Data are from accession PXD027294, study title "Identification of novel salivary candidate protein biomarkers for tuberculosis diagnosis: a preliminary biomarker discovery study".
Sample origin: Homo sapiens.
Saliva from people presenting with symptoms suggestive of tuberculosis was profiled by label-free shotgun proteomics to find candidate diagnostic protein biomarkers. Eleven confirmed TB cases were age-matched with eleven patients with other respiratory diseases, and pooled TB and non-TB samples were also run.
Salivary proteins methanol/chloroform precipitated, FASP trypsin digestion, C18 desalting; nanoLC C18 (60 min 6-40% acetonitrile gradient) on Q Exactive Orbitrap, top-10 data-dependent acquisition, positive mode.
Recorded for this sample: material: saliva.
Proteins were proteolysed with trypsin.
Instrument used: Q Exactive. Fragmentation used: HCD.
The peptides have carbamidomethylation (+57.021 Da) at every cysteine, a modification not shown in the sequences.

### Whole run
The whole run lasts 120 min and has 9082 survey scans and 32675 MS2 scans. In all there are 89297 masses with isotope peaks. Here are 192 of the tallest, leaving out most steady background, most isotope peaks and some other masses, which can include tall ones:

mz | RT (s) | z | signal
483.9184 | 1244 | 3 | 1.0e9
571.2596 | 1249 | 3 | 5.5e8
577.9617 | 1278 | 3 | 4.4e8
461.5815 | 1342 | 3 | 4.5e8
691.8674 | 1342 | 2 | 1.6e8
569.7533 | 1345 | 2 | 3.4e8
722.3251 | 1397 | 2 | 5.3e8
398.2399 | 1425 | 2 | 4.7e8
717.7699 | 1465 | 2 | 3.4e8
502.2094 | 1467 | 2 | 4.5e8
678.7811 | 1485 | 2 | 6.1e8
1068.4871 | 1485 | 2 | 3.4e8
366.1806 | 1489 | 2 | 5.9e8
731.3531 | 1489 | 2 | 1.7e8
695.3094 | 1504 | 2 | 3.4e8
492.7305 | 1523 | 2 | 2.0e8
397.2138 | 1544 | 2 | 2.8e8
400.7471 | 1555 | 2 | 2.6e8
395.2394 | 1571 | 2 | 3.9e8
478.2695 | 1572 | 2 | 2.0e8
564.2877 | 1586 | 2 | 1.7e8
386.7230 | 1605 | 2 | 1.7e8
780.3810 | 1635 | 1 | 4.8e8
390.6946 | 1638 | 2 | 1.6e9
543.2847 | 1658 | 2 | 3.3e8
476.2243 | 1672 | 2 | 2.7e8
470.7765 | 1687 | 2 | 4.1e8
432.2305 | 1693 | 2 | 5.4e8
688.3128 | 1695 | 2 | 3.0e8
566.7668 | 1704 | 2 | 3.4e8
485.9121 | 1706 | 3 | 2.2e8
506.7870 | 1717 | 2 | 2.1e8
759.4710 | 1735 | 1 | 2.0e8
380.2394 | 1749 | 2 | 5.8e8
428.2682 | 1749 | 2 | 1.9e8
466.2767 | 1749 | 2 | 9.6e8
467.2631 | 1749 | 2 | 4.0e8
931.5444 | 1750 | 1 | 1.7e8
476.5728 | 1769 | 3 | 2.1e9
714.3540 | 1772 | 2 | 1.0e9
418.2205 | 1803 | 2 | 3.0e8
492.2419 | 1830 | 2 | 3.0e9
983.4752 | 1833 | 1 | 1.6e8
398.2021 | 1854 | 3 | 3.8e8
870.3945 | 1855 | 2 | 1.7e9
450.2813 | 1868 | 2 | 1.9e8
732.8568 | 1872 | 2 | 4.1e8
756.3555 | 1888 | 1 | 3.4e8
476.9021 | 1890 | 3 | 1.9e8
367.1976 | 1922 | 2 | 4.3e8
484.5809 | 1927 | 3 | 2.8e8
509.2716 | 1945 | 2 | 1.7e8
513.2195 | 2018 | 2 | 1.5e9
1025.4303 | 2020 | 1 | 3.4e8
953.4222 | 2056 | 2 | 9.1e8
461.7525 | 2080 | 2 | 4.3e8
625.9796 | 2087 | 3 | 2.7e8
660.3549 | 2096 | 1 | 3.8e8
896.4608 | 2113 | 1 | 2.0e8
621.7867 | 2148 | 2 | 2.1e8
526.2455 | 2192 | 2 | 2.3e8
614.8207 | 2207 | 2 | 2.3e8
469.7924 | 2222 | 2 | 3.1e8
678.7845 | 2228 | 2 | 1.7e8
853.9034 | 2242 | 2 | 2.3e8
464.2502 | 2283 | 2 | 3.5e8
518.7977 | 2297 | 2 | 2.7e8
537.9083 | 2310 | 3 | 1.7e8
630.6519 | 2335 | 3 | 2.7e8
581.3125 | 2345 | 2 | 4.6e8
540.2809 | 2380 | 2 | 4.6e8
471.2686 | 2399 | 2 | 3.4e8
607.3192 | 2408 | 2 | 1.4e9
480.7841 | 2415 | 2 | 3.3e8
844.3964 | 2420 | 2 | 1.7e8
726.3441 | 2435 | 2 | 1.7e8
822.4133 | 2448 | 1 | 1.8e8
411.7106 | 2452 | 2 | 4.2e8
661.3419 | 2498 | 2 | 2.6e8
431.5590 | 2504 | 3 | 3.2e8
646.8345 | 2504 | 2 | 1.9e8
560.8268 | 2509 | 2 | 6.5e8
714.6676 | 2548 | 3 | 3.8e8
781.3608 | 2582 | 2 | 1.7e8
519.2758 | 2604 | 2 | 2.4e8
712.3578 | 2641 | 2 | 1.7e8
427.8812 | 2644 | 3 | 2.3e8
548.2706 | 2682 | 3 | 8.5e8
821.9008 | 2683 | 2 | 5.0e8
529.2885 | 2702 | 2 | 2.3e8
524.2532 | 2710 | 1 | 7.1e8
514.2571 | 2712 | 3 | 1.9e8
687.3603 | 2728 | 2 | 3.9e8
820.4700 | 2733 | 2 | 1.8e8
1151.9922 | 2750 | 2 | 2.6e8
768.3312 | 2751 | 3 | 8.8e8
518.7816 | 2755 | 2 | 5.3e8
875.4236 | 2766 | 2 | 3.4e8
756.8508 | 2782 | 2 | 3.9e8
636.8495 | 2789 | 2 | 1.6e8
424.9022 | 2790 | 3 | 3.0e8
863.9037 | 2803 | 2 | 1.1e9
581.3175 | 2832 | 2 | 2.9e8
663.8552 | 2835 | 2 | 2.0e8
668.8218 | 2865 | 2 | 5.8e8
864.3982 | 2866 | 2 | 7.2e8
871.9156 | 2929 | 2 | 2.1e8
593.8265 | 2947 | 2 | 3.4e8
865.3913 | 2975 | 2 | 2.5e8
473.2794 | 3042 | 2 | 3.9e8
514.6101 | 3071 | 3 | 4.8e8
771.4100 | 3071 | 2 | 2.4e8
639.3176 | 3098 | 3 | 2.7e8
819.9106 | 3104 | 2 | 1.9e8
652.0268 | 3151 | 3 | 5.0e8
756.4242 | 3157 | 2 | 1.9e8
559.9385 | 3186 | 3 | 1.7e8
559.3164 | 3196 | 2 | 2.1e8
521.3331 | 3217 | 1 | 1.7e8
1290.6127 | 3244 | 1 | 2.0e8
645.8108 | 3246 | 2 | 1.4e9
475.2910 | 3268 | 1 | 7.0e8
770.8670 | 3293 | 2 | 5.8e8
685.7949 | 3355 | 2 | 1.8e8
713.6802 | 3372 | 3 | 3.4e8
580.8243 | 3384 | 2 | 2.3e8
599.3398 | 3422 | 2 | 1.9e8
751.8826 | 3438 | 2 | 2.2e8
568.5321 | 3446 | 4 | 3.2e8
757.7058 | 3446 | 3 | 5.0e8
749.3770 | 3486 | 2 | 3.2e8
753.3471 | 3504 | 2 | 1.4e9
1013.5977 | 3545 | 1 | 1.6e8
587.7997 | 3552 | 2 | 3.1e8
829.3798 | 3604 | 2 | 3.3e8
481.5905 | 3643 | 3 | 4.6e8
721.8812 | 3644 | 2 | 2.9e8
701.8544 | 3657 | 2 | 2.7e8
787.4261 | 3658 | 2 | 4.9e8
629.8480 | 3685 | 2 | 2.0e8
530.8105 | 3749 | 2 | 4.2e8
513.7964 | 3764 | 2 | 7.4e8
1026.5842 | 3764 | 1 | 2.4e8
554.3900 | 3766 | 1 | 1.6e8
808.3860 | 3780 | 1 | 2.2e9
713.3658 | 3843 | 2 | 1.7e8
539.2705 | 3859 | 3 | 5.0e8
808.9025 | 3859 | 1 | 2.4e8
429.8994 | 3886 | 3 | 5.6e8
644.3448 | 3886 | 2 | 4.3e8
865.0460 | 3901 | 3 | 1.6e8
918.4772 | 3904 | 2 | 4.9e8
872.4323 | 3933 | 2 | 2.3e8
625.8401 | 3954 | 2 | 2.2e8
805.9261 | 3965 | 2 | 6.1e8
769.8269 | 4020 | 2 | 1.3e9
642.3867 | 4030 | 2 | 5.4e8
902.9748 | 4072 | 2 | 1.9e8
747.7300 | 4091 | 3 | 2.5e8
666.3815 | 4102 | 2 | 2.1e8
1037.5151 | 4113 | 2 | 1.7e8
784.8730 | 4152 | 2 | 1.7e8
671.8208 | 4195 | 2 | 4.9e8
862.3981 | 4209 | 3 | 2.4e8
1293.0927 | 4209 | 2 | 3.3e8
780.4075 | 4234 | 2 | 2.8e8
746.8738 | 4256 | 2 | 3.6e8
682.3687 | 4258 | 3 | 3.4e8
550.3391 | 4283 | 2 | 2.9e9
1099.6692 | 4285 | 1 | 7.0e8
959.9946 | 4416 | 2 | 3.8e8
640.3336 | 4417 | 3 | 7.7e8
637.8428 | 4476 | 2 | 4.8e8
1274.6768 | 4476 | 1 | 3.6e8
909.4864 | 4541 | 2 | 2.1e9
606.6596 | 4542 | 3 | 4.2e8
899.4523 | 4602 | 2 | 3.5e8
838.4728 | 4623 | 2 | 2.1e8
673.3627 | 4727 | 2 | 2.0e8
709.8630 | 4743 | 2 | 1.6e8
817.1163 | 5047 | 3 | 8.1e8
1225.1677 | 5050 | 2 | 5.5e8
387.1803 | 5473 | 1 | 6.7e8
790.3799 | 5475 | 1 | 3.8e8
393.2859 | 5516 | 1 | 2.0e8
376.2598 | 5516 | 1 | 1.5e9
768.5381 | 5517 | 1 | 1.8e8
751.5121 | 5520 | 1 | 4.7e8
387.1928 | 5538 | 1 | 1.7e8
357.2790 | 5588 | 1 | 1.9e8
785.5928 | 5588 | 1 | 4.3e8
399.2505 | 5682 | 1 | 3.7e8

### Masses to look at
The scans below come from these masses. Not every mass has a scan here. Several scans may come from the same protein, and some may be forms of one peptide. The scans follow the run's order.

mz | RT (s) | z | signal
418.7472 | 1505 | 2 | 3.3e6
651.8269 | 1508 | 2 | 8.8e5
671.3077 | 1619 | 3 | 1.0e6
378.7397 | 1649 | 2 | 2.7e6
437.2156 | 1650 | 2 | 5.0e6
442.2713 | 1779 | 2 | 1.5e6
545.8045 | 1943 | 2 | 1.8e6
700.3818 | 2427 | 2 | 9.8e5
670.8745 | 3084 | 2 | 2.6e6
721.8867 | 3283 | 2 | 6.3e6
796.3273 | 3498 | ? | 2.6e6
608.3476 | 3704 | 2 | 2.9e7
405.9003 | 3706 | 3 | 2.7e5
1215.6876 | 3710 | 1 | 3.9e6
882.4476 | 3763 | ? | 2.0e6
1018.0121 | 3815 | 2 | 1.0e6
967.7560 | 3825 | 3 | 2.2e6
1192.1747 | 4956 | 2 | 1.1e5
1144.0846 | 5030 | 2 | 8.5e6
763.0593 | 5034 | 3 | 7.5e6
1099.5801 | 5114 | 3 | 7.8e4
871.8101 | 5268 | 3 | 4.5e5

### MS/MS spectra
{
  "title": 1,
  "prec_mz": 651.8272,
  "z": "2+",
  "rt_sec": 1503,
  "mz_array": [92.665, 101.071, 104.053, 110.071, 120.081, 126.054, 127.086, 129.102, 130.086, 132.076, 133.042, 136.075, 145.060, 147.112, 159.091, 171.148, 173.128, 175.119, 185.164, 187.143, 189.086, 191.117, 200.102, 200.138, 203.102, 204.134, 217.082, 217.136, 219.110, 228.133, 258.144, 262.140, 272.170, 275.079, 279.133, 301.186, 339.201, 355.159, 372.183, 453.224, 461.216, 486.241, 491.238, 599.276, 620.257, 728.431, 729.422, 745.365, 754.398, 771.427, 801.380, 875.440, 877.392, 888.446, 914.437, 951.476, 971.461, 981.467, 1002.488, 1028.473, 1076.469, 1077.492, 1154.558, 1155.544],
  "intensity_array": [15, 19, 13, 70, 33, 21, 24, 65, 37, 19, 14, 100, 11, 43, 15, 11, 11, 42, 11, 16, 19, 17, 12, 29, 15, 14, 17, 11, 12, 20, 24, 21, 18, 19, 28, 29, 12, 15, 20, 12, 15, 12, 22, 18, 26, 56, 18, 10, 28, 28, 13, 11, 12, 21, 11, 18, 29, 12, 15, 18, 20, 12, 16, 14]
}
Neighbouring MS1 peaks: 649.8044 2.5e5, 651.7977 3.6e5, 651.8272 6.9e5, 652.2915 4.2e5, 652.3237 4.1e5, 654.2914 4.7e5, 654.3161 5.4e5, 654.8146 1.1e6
Peak labels: y1 (147.112) | y2 (262.140) | y6 (771.427) | b2 (145.060) | b3 (258.144) | b4 (372.183) | y1-H2O (129.102) | y1-NH3 (130.086) | y6-NH3 (754.398) | y7-NH3 (914.437) | y8-NH3 (1028.473) | b4-NH3 (355.159) | Imm-Q (101.071) | Imm-C(cam) (133.042)
Peptide call: SGINCPIQK[Carbamyl]DK
Est. probability: 85%

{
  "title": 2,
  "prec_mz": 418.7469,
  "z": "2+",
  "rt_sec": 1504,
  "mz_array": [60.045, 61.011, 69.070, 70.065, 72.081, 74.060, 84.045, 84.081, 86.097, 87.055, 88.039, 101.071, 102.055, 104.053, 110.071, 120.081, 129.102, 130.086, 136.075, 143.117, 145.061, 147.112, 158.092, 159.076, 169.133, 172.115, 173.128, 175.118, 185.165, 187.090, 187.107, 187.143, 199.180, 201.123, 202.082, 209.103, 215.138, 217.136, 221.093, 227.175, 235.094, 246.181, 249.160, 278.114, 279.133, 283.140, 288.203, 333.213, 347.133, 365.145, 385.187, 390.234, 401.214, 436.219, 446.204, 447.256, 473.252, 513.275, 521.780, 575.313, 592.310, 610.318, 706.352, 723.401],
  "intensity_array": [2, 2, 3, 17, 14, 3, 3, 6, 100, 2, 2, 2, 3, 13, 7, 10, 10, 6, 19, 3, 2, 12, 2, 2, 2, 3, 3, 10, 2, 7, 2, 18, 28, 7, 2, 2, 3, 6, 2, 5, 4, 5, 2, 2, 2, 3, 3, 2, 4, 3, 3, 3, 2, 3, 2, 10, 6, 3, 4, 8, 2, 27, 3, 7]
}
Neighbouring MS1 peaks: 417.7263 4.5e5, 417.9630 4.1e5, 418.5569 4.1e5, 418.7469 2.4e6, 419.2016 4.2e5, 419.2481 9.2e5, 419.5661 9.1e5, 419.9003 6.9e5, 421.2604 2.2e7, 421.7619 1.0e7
Peak labels: y1 (147.112) | y5 (610.318) | y6 (723.401) | b2 (227.175) | y1-H2O (129.102) | y1-NH3 (130.086) | y5-H2O (592.310) | a2 (199.180) | internal LT-CO (187.143) | internal LT (215.138) | Imm-T (74.060) | Imm-Q-NH3 (84.045) | Imm-K-NH3 (84.081) | Imm-L/I (86.097) | Imm-Q (101.071) | Imm-Y (136.075)
Peptide call: ILTQAYK
Est. probability: 30%
Not ruled out: LLYKDGK - 30%
More than one peptide fits the precursor and some of the fragments.

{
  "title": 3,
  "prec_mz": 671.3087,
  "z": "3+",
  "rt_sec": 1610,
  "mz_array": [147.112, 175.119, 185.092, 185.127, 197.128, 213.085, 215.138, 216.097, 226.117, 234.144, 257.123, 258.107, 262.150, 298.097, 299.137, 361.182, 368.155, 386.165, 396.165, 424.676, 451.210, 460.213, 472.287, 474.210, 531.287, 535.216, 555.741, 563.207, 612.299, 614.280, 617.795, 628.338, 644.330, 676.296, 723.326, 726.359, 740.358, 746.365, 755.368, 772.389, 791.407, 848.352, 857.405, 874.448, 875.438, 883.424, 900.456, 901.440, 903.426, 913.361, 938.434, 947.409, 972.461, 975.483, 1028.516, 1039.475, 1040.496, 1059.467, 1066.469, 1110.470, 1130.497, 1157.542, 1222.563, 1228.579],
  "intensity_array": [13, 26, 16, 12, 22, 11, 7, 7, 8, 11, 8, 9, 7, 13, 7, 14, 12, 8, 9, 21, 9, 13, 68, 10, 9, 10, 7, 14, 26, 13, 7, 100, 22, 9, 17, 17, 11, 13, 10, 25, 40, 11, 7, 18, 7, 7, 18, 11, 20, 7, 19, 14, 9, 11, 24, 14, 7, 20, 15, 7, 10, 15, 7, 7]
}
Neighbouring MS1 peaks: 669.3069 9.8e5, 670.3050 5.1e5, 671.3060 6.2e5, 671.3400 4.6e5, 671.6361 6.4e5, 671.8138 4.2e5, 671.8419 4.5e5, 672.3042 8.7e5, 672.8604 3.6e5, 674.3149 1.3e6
Peak labels: y1 (147.112) | y2 (234.144) | y6 (612.299) | y7 (740.358) | y8 (903.426) | y9 (1066.469) | y11 (1222.563) | b2 (298.097) | b5 (563.207) | b6 (676.296) | y7-NH3 (723.326) | a5 (535.216)
Peptide call: CHAGHLNGVYYQGGTYSK
Est. probability: 99%

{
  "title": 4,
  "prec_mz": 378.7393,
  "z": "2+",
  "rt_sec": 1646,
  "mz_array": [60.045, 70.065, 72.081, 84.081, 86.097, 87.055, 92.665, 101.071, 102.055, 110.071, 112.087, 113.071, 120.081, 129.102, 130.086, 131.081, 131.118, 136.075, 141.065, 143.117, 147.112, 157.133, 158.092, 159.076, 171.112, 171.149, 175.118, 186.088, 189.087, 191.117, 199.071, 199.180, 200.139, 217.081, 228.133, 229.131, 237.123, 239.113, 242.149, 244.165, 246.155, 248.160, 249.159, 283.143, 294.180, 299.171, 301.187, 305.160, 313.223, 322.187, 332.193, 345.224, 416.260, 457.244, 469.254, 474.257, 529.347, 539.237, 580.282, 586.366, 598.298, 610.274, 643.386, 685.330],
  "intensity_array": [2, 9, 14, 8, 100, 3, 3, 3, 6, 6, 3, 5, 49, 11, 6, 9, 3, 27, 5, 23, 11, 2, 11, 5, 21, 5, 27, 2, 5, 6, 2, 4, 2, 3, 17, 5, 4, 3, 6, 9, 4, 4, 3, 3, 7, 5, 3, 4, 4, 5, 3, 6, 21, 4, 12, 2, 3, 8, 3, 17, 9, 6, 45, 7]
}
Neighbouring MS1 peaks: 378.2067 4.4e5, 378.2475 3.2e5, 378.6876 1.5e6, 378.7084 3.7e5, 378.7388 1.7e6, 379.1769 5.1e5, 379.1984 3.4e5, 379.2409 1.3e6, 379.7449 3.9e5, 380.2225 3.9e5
Peak labels: y1 (175.118) | y2 (246.155) | y3 (345.224) | y4 (416.260) | y5 (529.347) | y6 (586.366) | y7 (643.386) | b2 (171.112) | b3 (228.133) | y1-NH3 (158.092) | y2-NH3 (229.131) | a2 (143.117) | a3 (200.139) | internal GLA (242.149) | internal GGLA (299.171) | Imm-V (72.081) | Imm-L/I (86.097) | Imm-R-NH3 (112.087)
Peptide call: LGGLAVAR
Est. probability: 99%

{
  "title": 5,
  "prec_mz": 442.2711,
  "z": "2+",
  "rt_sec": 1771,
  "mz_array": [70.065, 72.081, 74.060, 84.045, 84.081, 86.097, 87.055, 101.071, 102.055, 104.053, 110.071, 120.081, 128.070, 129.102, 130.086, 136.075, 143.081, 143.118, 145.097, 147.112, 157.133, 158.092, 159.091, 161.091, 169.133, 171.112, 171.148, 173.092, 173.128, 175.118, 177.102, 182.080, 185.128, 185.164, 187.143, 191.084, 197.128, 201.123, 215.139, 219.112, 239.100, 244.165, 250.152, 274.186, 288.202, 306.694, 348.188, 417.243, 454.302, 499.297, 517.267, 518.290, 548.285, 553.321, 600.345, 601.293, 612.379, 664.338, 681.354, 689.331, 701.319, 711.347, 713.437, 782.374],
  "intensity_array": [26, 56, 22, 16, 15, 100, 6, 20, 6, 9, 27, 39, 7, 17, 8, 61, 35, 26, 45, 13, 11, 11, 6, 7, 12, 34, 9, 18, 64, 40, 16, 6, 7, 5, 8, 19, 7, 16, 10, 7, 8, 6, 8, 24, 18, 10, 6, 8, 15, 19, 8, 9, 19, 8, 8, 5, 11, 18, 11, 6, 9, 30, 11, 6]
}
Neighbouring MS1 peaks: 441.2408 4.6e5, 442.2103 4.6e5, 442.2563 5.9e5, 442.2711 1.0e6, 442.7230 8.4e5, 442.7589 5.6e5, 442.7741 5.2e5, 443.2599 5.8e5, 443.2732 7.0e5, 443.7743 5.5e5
Peak labels: y1 (175.118) | y2 (288.202) | y5 (612.379) | y5²⁺ (306.694) | b2 (171.112) | y1-NH3 (158.092) | a2 (143.118) | a3 (244.165) | Imm-P (70.065) | Imm-V (72.081) | Imm-T (74.060) | Imm-Q-NH3 (84.045) | Imm-L/I (86.097) | Imm-Q (101.071)
Peptide call: VATPVQLR
Est. probability: 40%

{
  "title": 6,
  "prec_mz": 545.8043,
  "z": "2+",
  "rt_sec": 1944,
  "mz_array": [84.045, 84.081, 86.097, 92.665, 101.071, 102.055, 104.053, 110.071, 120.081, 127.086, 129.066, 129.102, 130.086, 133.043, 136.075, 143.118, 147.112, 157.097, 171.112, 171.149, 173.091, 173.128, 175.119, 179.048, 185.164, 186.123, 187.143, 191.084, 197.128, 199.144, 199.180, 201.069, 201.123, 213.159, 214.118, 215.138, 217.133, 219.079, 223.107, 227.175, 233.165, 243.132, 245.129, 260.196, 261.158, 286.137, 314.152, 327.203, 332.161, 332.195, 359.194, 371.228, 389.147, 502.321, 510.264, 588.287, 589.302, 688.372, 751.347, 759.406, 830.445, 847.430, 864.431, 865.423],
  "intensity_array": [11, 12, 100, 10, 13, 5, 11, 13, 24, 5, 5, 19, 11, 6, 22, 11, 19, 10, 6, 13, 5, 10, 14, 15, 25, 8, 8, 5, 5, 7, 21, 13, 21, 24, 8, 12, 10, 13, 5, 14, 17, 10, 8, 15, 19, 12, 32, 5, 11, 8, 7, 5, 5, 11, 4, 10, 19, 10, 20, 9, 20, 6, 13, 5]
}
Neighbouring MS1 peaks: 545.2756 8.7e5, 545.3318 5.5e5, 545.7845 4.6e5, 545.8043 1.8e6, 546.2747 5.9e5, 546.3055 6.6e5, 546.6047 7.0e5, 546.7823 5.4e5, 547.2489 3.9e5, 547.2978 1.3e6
Peak labels: y1 (175.119) | y6 (589.302) | y7 (688.372) | y8 (759.406) | y9 (830.445) | b2 (261.158) | b3 (332.195) | a2 (233.165) | Imm-Q-NH3 (84.045) | Imm-L/I (86.097) | Imm-Q (101.071) | Imm-F (120.081)
Peptide call: LFAAVGTAGQR
Est. probability: 85%

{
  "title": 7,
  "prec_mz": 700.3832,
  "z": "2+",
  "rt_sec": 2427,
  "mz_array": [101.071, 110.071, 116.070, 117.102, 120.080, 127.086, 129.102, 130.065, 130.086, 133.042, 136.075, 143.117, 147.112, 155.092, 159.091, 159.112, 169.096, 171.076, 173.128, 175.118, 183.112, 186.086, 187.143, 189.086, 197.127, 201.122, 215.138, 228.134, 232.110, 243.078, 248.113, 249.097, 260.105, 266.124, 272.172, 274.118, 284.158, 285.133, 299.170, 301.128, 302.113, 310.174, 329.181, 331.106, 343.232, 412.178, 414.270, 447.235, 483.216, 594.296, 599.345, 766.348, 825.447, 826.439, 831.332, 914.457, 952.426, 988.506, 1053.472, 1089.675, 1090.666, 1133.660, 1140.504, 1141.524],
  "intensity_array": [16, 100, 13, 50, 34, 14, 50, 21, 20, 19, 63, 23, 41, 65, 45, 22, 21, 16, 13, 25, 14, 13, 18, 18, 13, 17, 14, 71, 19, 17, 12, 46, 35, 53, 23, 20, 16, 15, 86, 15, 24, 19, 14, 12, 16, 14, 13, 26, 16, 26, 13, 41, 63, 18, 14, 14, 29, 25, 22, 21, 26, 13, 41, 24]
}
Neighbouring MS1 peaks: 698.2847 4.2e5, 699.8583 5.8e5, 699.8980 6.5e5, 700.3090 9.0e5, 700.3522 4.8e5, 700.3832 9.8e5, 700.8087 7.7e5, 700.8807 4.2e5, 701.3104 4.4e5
Peak labels: y1 (147.112) | y3 (343.232) | y4 (414.270) | y6 (599.345) | y8 (825.447) | y9 (988.506) | b2 (228.134) | b3 (299.170) | y1-H2O (129.102) | y1-NH3 (130.086) | internal PEGQ (412.178) | internal PEGQA (483.216) | Imm-Q (101.071) | Imm-Y (136.075)
Peptide call: INALYPEGQAPVK
Est. probability: 99%

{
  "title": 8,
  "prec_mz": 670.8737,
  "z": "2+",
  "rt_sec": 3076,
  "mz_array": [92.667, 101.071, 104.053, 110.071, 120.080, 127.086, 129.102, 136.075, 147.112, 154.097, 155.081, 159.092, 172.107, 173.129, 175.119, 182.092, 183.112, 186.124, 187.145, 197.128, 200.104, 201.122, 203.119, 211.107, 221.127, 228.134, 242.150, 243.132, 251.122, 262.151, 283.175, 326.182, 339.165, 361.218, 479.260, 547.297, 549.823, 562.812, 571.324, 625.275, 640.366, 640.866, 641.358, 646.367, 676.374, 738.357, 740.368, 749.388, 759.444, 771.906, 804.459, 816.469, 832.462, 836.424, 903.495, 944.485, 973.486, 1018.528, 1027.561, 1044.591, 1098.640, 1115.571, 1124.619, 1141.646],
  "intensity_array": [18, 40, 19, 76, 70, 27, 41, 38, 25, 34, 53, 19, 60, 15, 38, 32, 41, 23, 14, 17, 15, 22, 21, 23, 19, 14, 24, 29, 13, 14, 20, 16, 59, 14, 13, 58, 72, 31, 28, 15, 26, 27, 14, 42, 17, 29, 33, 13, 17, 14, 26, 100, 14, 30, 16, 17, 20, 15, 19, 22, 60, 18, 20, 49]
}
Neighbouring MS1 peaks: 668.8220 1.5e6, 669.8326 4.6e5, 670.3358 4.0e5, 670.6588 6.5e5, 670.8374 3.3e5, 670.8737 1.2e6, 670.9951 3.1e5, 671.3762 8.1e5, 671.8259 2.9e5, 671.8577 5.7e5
Peak labels: y1 (175.119) | y2 (262.151) | y3 (361.218) | y4 (547.297) | y5 (646.367) | y6 (759.444) | y7 (816.469) | y9 (1044.591) | y10 (1141.646) | y10²⁺ (571.324) | b2 (200.104) | y9-NH3 (1027.561) | y10-NH3 (1124.619) | y10-NH3²⁺ (562.812) | b2-H2O (182.092) | a1 (101.071) | a2 (172.107) | internal PGK[Carbamyl] (326.182) | Imm-W (159.092)
Peptide call: QAPGK[Carbamyl]GLVWVSR
Est. probability: 90%

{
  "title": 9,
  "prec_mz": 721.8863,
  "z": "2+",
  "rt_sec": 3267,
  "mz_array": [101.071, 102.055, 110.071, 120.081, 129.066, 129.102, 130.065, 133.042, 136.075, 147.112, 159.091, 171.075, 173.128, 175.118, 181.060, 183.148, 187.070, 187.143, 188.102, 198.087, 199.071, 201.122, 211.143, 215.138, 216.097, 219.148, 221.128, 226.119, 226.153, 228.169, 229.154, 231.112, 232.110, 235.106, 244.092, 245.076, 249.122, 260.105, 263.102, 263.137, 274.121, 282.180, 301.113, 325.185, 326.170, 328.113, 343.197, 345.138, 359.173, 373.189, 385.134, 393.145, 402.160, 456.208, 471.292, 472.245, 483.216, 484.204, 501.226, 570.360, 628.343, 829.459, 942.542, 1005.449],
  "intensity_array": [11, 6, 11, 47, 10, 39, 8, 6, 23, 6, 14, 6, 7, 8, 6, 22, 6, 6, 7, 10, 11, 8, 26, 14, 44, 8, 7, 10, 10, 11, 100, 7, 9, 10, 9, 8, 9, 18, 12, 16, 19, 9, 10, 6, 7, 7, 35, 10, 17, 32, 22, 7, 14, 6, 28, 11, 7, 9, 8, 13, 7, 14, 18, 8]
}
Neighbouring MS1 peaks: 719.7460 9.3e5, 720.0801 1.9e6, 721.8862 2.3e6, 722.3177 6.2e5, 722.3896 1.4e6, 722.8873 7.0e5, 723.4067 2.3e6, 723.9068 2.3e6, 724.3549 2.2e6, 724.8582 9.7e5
Peak labels: y3 (343.197) | y4 (471.292) | y5 (570.360) | y7 (829.459) | y8 (942.542) | b2 (216.097) | b3 (345.138) | b4 (402.160) | b5 (501.226) | y3-H2O (325.185) | y3-NH3 (326.170) | b2-H2O (198.087) | b2-NH3 (199.071) | b3-NH3 (328.113) | b4-NH3 (385.134) | b5-H2O (483.216) | b5-NH3 (484.204) | a2 (188.102) | internal NEG (301.113) | internal CVV (359.173) | internal VLC (373.189) | Imm-E (102.055) | Imm-C(cam) (133.042)
Peptide call: TNEGVLCVVKPLN
Est. probability: 99%

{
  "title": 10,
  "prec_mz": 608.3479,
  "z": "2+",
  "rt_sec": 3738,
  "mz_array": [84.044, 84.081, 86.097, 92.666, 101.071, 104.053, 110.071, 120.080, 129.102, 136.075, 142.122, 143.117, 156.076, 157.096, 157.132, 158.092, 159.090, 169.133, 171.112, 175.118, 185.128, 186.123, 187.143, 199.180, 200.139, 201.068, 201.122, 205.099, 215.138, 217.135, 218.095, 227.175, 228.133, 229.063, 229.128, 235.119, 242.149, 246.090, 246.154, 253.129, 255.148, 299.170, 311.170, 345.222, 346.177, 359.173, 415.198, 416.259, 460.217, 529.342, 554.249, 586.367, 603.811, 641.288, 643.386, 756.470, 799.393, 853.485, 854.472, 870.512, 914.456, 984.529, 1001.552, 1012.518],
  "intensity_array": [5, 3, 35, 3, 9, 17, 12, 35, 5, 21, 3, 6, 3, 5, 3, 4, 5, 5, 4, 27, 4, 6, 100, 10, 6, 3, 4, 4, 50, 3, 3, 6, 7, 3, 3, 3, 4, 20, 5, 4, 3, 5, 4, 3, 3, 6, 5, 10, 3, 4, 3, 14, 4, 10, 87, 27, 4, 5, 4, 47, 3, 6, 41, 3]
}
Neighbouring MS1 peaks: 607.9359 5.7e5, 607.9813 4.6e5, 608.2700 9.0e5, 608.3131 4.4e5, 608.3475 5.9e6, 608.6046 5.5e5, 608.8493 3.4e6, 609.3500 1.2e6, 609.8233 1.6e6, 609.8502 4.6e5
Compared with scan 4, this peptide measures about 459.22 Da heavier. Recurring here: that scan's y1, y2, y3, y4, y5, y6 and y7.
Peak labels: y1 (175.118) | y2 (246.154) | y3 (345.222) | y4 (416.259) | y5 (529.342) | y6 (586.367) | y7 (643.386) | y8 (756.470) | y9 (870.512) | y10 (1001.552) | b2 (215.138) | b3 (346.177) | b4 (460.217) | y1-NH3 (158.092) | y2-NH3 (229.128) | y9-NH3 (853.485) | y10-NH3 (984.529) | a2 (187.143) | internal LG-CO (143.117) | internal LA-CO (157.132) | internal LG (171.112) | internal LA (185.128) | internal NL-CO (200.139) | internal MN-CO (218.095) | internal NL (228.133) | internal GLA (242.149) | internal MN (246.090) | internal GGLA (299.170) | internal LMN (359.173) | Imm-L/I (86.097) | Imm-M (104.053)
Peptide call: TLMNLGGLAVAR
Est. probability: 99%

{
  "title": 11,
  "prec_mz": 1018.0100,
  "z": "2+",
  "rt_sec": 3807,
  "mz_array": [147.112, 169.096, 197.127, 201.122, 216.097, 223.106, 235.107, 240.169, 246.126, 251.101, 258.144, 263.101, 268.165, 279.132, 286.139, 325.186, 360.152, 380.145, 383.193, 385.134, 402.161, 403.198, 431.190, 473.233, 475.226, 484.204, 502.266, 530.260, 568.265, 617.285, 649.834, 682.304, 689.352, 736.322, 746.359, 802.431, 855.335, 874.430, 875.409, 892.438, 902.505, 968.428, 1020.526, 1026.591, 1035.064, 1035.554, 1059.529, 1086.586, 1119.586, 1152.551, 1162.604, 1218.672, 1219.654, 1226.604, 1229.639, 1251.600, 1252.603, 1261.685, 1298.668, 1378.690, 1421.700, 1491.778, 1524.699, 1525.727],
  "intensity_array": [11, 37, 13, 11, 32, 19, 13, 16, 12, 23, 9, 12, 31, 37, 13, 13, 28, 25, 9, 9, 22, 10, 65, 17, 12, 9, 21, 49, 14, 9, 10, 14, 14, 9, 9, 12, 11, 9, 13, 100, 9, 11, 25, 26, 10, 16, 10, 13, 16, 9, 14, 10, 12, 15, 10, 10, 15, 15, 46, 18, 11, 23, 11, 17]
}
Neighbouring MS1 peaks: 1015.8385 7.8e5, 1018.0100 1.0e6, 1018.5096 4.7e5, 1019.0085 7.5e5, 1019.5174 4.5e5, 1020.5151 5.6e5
Peak labels: nothing assigned
Peptide call: no confident match

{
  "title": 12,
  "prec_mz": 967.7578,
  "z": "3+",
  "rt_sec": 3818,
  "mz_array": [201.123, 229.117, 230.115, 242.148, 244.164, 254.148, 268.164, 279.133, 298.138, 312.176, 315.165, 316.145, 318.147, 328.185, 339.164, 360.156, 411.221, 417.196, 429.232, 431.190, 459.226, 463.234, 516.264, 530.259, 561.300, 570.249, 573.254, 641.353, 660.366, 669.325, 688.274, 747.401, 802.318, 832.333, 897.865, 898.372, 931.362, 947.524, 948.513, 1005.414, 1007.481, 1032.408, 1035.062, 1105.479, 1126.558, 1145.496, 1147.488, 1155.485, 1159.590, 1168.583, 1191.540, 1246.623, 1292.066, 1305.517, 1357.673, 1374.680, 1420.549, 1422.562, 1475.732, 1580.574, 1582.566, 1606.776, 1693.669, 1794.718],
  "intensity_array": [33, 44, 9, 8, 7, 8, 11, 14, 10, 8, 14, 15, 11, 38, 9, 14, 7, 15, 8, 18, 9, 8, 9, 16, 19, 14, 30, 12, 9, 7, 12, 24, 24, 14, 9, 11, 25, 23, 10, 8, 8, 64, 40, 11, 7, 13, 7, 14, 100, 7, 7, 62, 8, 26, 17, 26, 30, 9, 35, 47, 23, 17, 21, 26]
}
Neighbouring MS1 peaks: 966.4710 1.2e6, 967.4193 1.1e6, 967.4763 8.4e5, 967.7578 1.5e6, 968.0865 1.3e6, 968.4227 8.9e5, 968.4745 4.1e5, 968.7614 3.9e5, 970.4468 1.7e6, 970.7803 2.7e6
Peak labels: y2 (312.176) | y4 (573.254) | y5 (688.274) | y6 (802.318) | y7 (931.362) | y8 (1032.408) | y9 (1145.496) | y10 (1305.517) | y11 (1420.549) | y12 (1580.574) | y13 (1693.669) | y14 (1794.718) | y14²⁺ (897.865) | y19²⁺ (1155.485) | y22²⁺ (1292.066) | b3 (318.147) | b10 (1007.481) | b3-CH4SO (254.148) | internal LDV (328.185) | internal TSLD (417.196) | internal LDVT (429.232) | y14²⁺ isotope (898.372)
Peptide call: LGM[Oxidation]SSVTSLDVTLCDCITENDCTHR isolated at M+1
Est. probability: 99%

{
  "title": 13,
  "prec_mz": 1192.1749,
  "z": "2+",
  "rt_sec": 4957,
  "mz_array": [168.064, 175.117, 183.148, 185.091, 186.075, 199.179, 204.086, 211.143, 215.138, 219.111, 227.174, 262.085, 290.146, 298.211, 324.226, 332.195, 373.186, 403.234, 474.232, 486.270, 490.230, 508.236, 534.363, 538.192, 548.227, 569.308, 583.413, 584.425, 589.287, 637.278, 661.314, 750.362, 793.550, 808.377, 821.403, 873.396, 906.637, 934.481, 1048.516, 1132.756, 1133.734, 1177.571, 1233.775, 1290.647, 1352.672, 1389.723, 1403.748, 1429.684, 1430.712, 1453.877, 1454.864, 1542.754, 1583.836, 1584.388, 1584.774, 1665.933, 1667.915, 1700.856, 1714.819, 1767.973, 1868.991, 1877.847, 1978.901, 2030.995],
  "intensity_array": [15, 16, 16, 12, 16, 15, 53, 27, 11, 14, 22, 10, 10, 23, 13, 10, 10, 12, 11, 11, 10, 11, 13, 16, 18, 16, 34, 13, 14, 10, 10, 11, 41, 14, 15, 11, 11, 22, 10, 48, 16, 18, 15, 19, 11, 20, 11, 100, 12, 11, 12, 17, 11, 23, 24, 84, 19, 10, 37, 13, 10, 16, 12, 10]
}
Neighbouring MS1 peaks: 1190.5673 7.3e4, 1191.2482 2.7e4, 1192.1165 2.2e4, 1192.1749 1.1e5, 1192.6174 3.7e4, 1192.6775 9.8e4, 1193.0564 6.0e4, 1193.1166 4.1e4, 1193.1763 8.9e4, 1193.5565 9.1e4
Peak labels: y5 (583.413) | y7 (793.550) | y8 (906.637) | y11 (1233.775) | y13 (1453.877) | y15 (1665.933) | b2 (227.174) | b3 (298.211) | a2 (199.179) | internal AFA (290.146) | internal LPL (324.226) | internal IAF (332.195) | internal IAFA (403.234) | internal PLPLI (534.363)
Peptide call: IIAFATTPDGYTPELPLPLIIK
Est. probability: 90%

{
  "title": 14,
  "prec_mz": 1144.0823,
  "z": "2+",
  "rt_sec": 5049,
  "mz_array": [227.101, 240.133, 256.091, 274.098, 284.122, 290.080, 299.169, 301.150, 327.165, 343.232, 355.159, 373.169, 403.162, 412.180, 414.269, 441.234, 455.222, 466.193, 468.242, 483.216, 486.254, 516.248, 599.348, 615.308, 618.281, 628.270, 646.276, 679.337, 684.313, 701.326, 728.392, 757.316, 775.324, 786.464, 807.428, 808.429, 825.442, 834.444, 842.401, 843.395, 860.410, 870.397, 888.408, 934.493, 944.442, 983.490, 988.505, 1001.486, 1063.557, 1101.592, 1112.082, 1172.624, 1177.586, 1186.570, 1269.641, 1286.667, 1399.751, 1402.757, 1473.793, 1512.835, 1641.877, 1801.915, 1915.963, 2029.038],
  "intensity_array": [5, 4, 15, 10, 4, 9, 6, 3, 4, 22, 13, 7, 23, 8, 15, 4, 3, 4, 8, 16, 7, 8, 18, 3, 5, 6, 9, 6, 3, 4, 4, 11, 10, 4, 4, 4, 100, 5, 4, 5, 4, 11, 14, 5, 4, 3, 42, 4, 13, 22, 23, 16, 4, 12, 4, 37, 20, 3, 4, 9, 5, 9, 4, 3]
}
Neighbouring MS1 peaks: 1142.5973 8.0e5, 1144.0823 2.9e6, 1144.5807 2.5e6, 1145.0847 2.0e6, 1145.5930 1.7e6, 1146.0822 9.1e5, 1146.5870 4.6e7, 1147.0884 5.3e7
Relative to scan 7, this peptide measures about 887.40 Da heavier. Shared peaks include that scan's y3, y4, y6, y8 and y9. Shifted by that mass: scan 7's b3 to 1186.570 (b11 here).
Peak labels: y3 (343.232) | y4 (414.269) | y6 (599.348) | y7 (728.392) | y8 (825.442) | y9 (988.505) | y10 (1101.592) | y11 (1172.624) | y12 (1286.667) | y13 (1399.751) | y14 (1512.835) | y15 (1641.877) | y16 (1801.915) | b4 (373.169) | b5 (486.254) | b7 (775.324) | b8 (888.408) | b9 (1001.486) | b11 (1186.570) | y8-H2O (807.428) | y12-NH3 (1269.641) | b3-H2O (256.091) | b4-H2O (355.159) | b5-H2O (468.242) | b6-H2O (628.270) | b7-H2O (757.316) | b8-H2O (870.397) | b9-H2O (983.490) | a8 (860.410) | internal PE (227.101) | internal PEG (284.122) | internal CE (290.080) | internal INA (299.169) | internal LCE (403.162) | internal PEGQ (412.180) | internal PEGQA (483.216) | internal LCEL (516.248)
Peptide call: DGTVLCELINALYPEGQAPVK
Est. probability: 99%

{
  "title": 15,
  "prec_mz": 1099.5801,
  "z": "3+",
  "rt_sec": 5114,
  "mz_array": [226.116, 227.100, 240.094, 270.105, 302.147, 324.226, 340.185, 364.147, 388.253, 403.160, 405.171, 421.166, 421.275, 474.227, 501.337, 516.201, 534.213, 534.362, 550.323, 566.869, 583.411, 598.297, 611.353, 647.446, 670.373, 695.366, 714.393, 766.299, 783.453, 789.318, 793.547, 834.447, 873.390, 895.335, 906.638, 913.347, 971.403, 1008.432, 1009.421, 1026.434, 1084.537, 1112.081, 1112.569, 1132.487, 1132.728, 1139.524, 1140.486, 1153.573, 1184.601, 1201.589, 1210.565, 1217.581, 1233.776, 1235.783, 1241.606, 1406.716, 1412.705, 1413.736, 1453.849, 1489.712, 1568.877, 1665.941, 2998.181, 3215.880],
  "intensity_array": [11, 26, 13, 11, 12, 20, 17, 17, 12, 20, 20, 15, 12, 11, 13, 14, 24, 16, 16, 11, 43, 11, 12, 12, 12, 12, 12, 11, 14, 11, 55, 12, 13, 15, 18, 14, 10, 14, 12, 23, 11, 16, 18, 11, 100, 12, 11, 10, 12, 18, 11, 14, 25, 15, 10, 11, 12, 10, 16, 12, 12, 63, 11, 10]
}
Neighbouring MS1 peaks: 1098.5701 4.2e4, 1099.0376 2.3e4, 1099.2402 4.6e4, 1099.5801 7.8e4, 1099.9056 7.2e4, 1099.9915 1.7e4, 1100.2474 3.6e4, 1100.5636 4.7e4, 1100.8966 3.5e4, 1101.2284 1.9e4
Peak labels: y5 (583.411) | y7 (793.547) | y8 (906.638) | y10 (1132.728) | y10²⁺ (566.869) | y11 (1233.776) | y13 (1453.849) | y14 (1568.877) | y15 (1665.941) | b3 (421.166) | b7 (913.347) | b8 (1026.434) | b9 (1139.524) | b10 (1210.565) | b2-H2O (240.094) | b3-H2O (403.160) | b6-H2O (766.299) | b7-H2O (895.335) | b8-H2O (1008.432) | b8-NH3 (1009.421) | internal PE (227.100) | internal PDG (270.105) | internal LPL (324.226) | internal PEL (340.185) | internal ESF (364.147) | internal LPLP (421.275) | internal PDGYT (534.213) | internal PLPLI (534.362) | internal PELPL (550.323) | internal PLPLII (647.446)
Peptide call: EQYESFEIIAFATTPDGYTPELPLPLIIK isolated at M+1
Est. probability: 90%

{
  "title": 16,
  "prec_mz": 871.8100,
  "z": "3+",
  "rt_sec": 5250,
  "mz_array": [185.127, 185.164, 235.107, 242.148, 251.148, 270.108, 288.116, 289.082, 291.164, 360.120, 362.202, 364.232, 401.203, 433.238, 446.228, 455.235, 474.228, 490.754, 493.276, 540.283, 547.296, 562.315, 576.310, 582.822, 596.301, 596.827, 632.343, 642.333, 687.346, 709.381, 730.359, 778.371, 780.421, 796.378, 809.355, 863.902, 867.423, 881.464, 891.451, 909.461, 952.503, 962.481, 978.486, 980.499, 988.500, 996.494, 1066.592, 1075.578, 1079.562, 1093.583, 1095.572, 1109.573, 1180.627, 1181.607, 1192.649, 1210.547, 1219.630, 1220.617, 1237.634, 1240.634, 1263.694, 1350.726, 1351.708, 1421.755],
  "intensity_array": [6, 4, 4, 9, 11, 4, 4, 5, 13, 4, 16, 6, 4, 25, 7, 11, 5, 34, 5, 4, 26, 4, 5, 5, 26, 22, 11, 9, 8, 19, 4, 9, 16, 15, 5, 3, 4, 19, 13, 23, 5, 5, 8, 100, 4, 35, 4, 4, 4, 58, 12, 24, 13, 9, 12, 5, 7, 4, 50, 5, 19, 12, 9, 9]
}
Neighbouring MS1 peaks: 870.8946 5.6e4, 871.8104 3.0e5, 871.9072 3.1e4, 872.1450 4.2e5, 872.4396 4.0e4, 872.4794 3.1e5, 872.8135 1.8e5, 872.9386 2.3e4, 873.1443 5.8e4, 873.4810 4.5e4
Peak labels: y3 (291.164) | y4 (362.202) | y5 (433.238) | y6 (596.301) | y7 (709.381) | y8 (780.421) | y9 (881.464) | y10 (996.494) | y11 (1109.573) | y13 (1237.634) | y14 (1350.726) | y15 (1421.755) | b2 (251.148) | b3 (364.232) | b4 (493.276) | b7 (796.378) | b8 (909.461) | b8²⁺ (455.235) | b9 (980.499) | b9²⁺ (490.754) | b10 (1093.583) | b10²⁺ (547.296) | b11 (1192.649) | b11²⁺ (596.827) | b12 (1263.694) | b12²⁺ (632.343) | y10-H2O (978.486) | y13-H2O (1219.630) | y13-NH3 (1220.617) | b5-H2O (576.310) | b7-H2O (778.371) | b8-H2O (891.451) | b8-H2O²⁺ (446.228) | b9-H2O (962.481) | b10-H2O (1075.578) | a9 (952.503) | internal LA (185.127) | internal YA (235.107) | internal ALG (242.148) | internal DTA-H2O (270.108) | internal DTA (288.116) | internal ALDT (401.203)
Peptide call: LHLETDSLALVALGALDTALYAAGSK
Est. probability: 99%

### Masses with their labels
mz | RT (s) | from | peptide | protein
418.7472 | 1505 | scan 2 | ILTQAYK (only a guess) | -
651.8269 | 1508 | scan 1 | SGINCPIQK[Carbamyl]DK | NPC2
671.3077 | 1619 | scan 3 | CHAGHLNGVYYQGGTYSK | FGG
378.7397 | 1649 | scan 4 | LGGLAVAR | TAGLN2
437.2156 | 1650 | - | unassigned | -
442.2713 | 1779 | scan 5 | VATPVQLR (only a guess) | C4B (or a close relative), if the peptide is right
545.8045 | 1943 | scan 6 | LFAAVGTAGQR | ALDH7A1
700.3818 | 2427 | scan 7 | INALYPEGQAPVK | TAGLN2
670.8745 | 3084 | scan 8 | QAPGK[Carbamyl]GLVWVSR | IGHV3-74
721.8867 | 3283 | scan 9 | TNEGVLCVVKPLN | DSC2 (or a close relative)
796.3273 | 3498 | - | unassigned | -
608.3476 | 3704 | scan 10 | TLMNLGGLAVAR | TAGLN2
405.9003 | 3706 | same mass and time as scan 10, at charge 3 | TLMNLGGLAVAR | TAGLN2
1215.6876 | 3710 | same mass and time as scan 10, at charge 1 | TLMNLGGLAVAR | TAGLN2
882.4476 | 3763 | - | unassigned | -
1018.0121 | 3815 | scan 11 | unassigned | -
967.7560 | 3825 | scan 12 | LGM[Oxidation]SSVTSLDVTLCDCITENDCTHR isolated at M+1 | DSC2
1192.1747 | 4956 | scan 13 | IIAFATTPDGYTPELPLPLIIK | DSC2
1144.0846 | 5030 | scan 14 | DGTVLCELINALYPEGQAPVK | TAGLN2
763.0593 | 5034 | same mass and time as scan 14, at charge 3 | DGTVLCELINALYPEGQAPVK | TAGLN2
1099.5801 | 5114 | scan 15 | EQYESFEIIAFATTPDGYTPELPLPLIIK isolated at M+1 | DSC2
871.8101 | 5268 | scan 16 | LHLETDSLALVALGALDTALYAAGSK | C4B (or a close relative)

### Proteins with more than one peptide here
- Scans 4, 7, 10 and 14: 4 peptides of Transgelin-2 (TAGLN2, P37802). These scans cover residues 58-78 and 128-139 of its 199 residues.
- Scans 9, 12, 13 and 15: 4 peptides of Desmocollin-2 (DSC2, Q02487). These scans cover residues 204-232, 412-424 and 656-680 of its 901 residues. 1 of the peptides could also come from a close relative.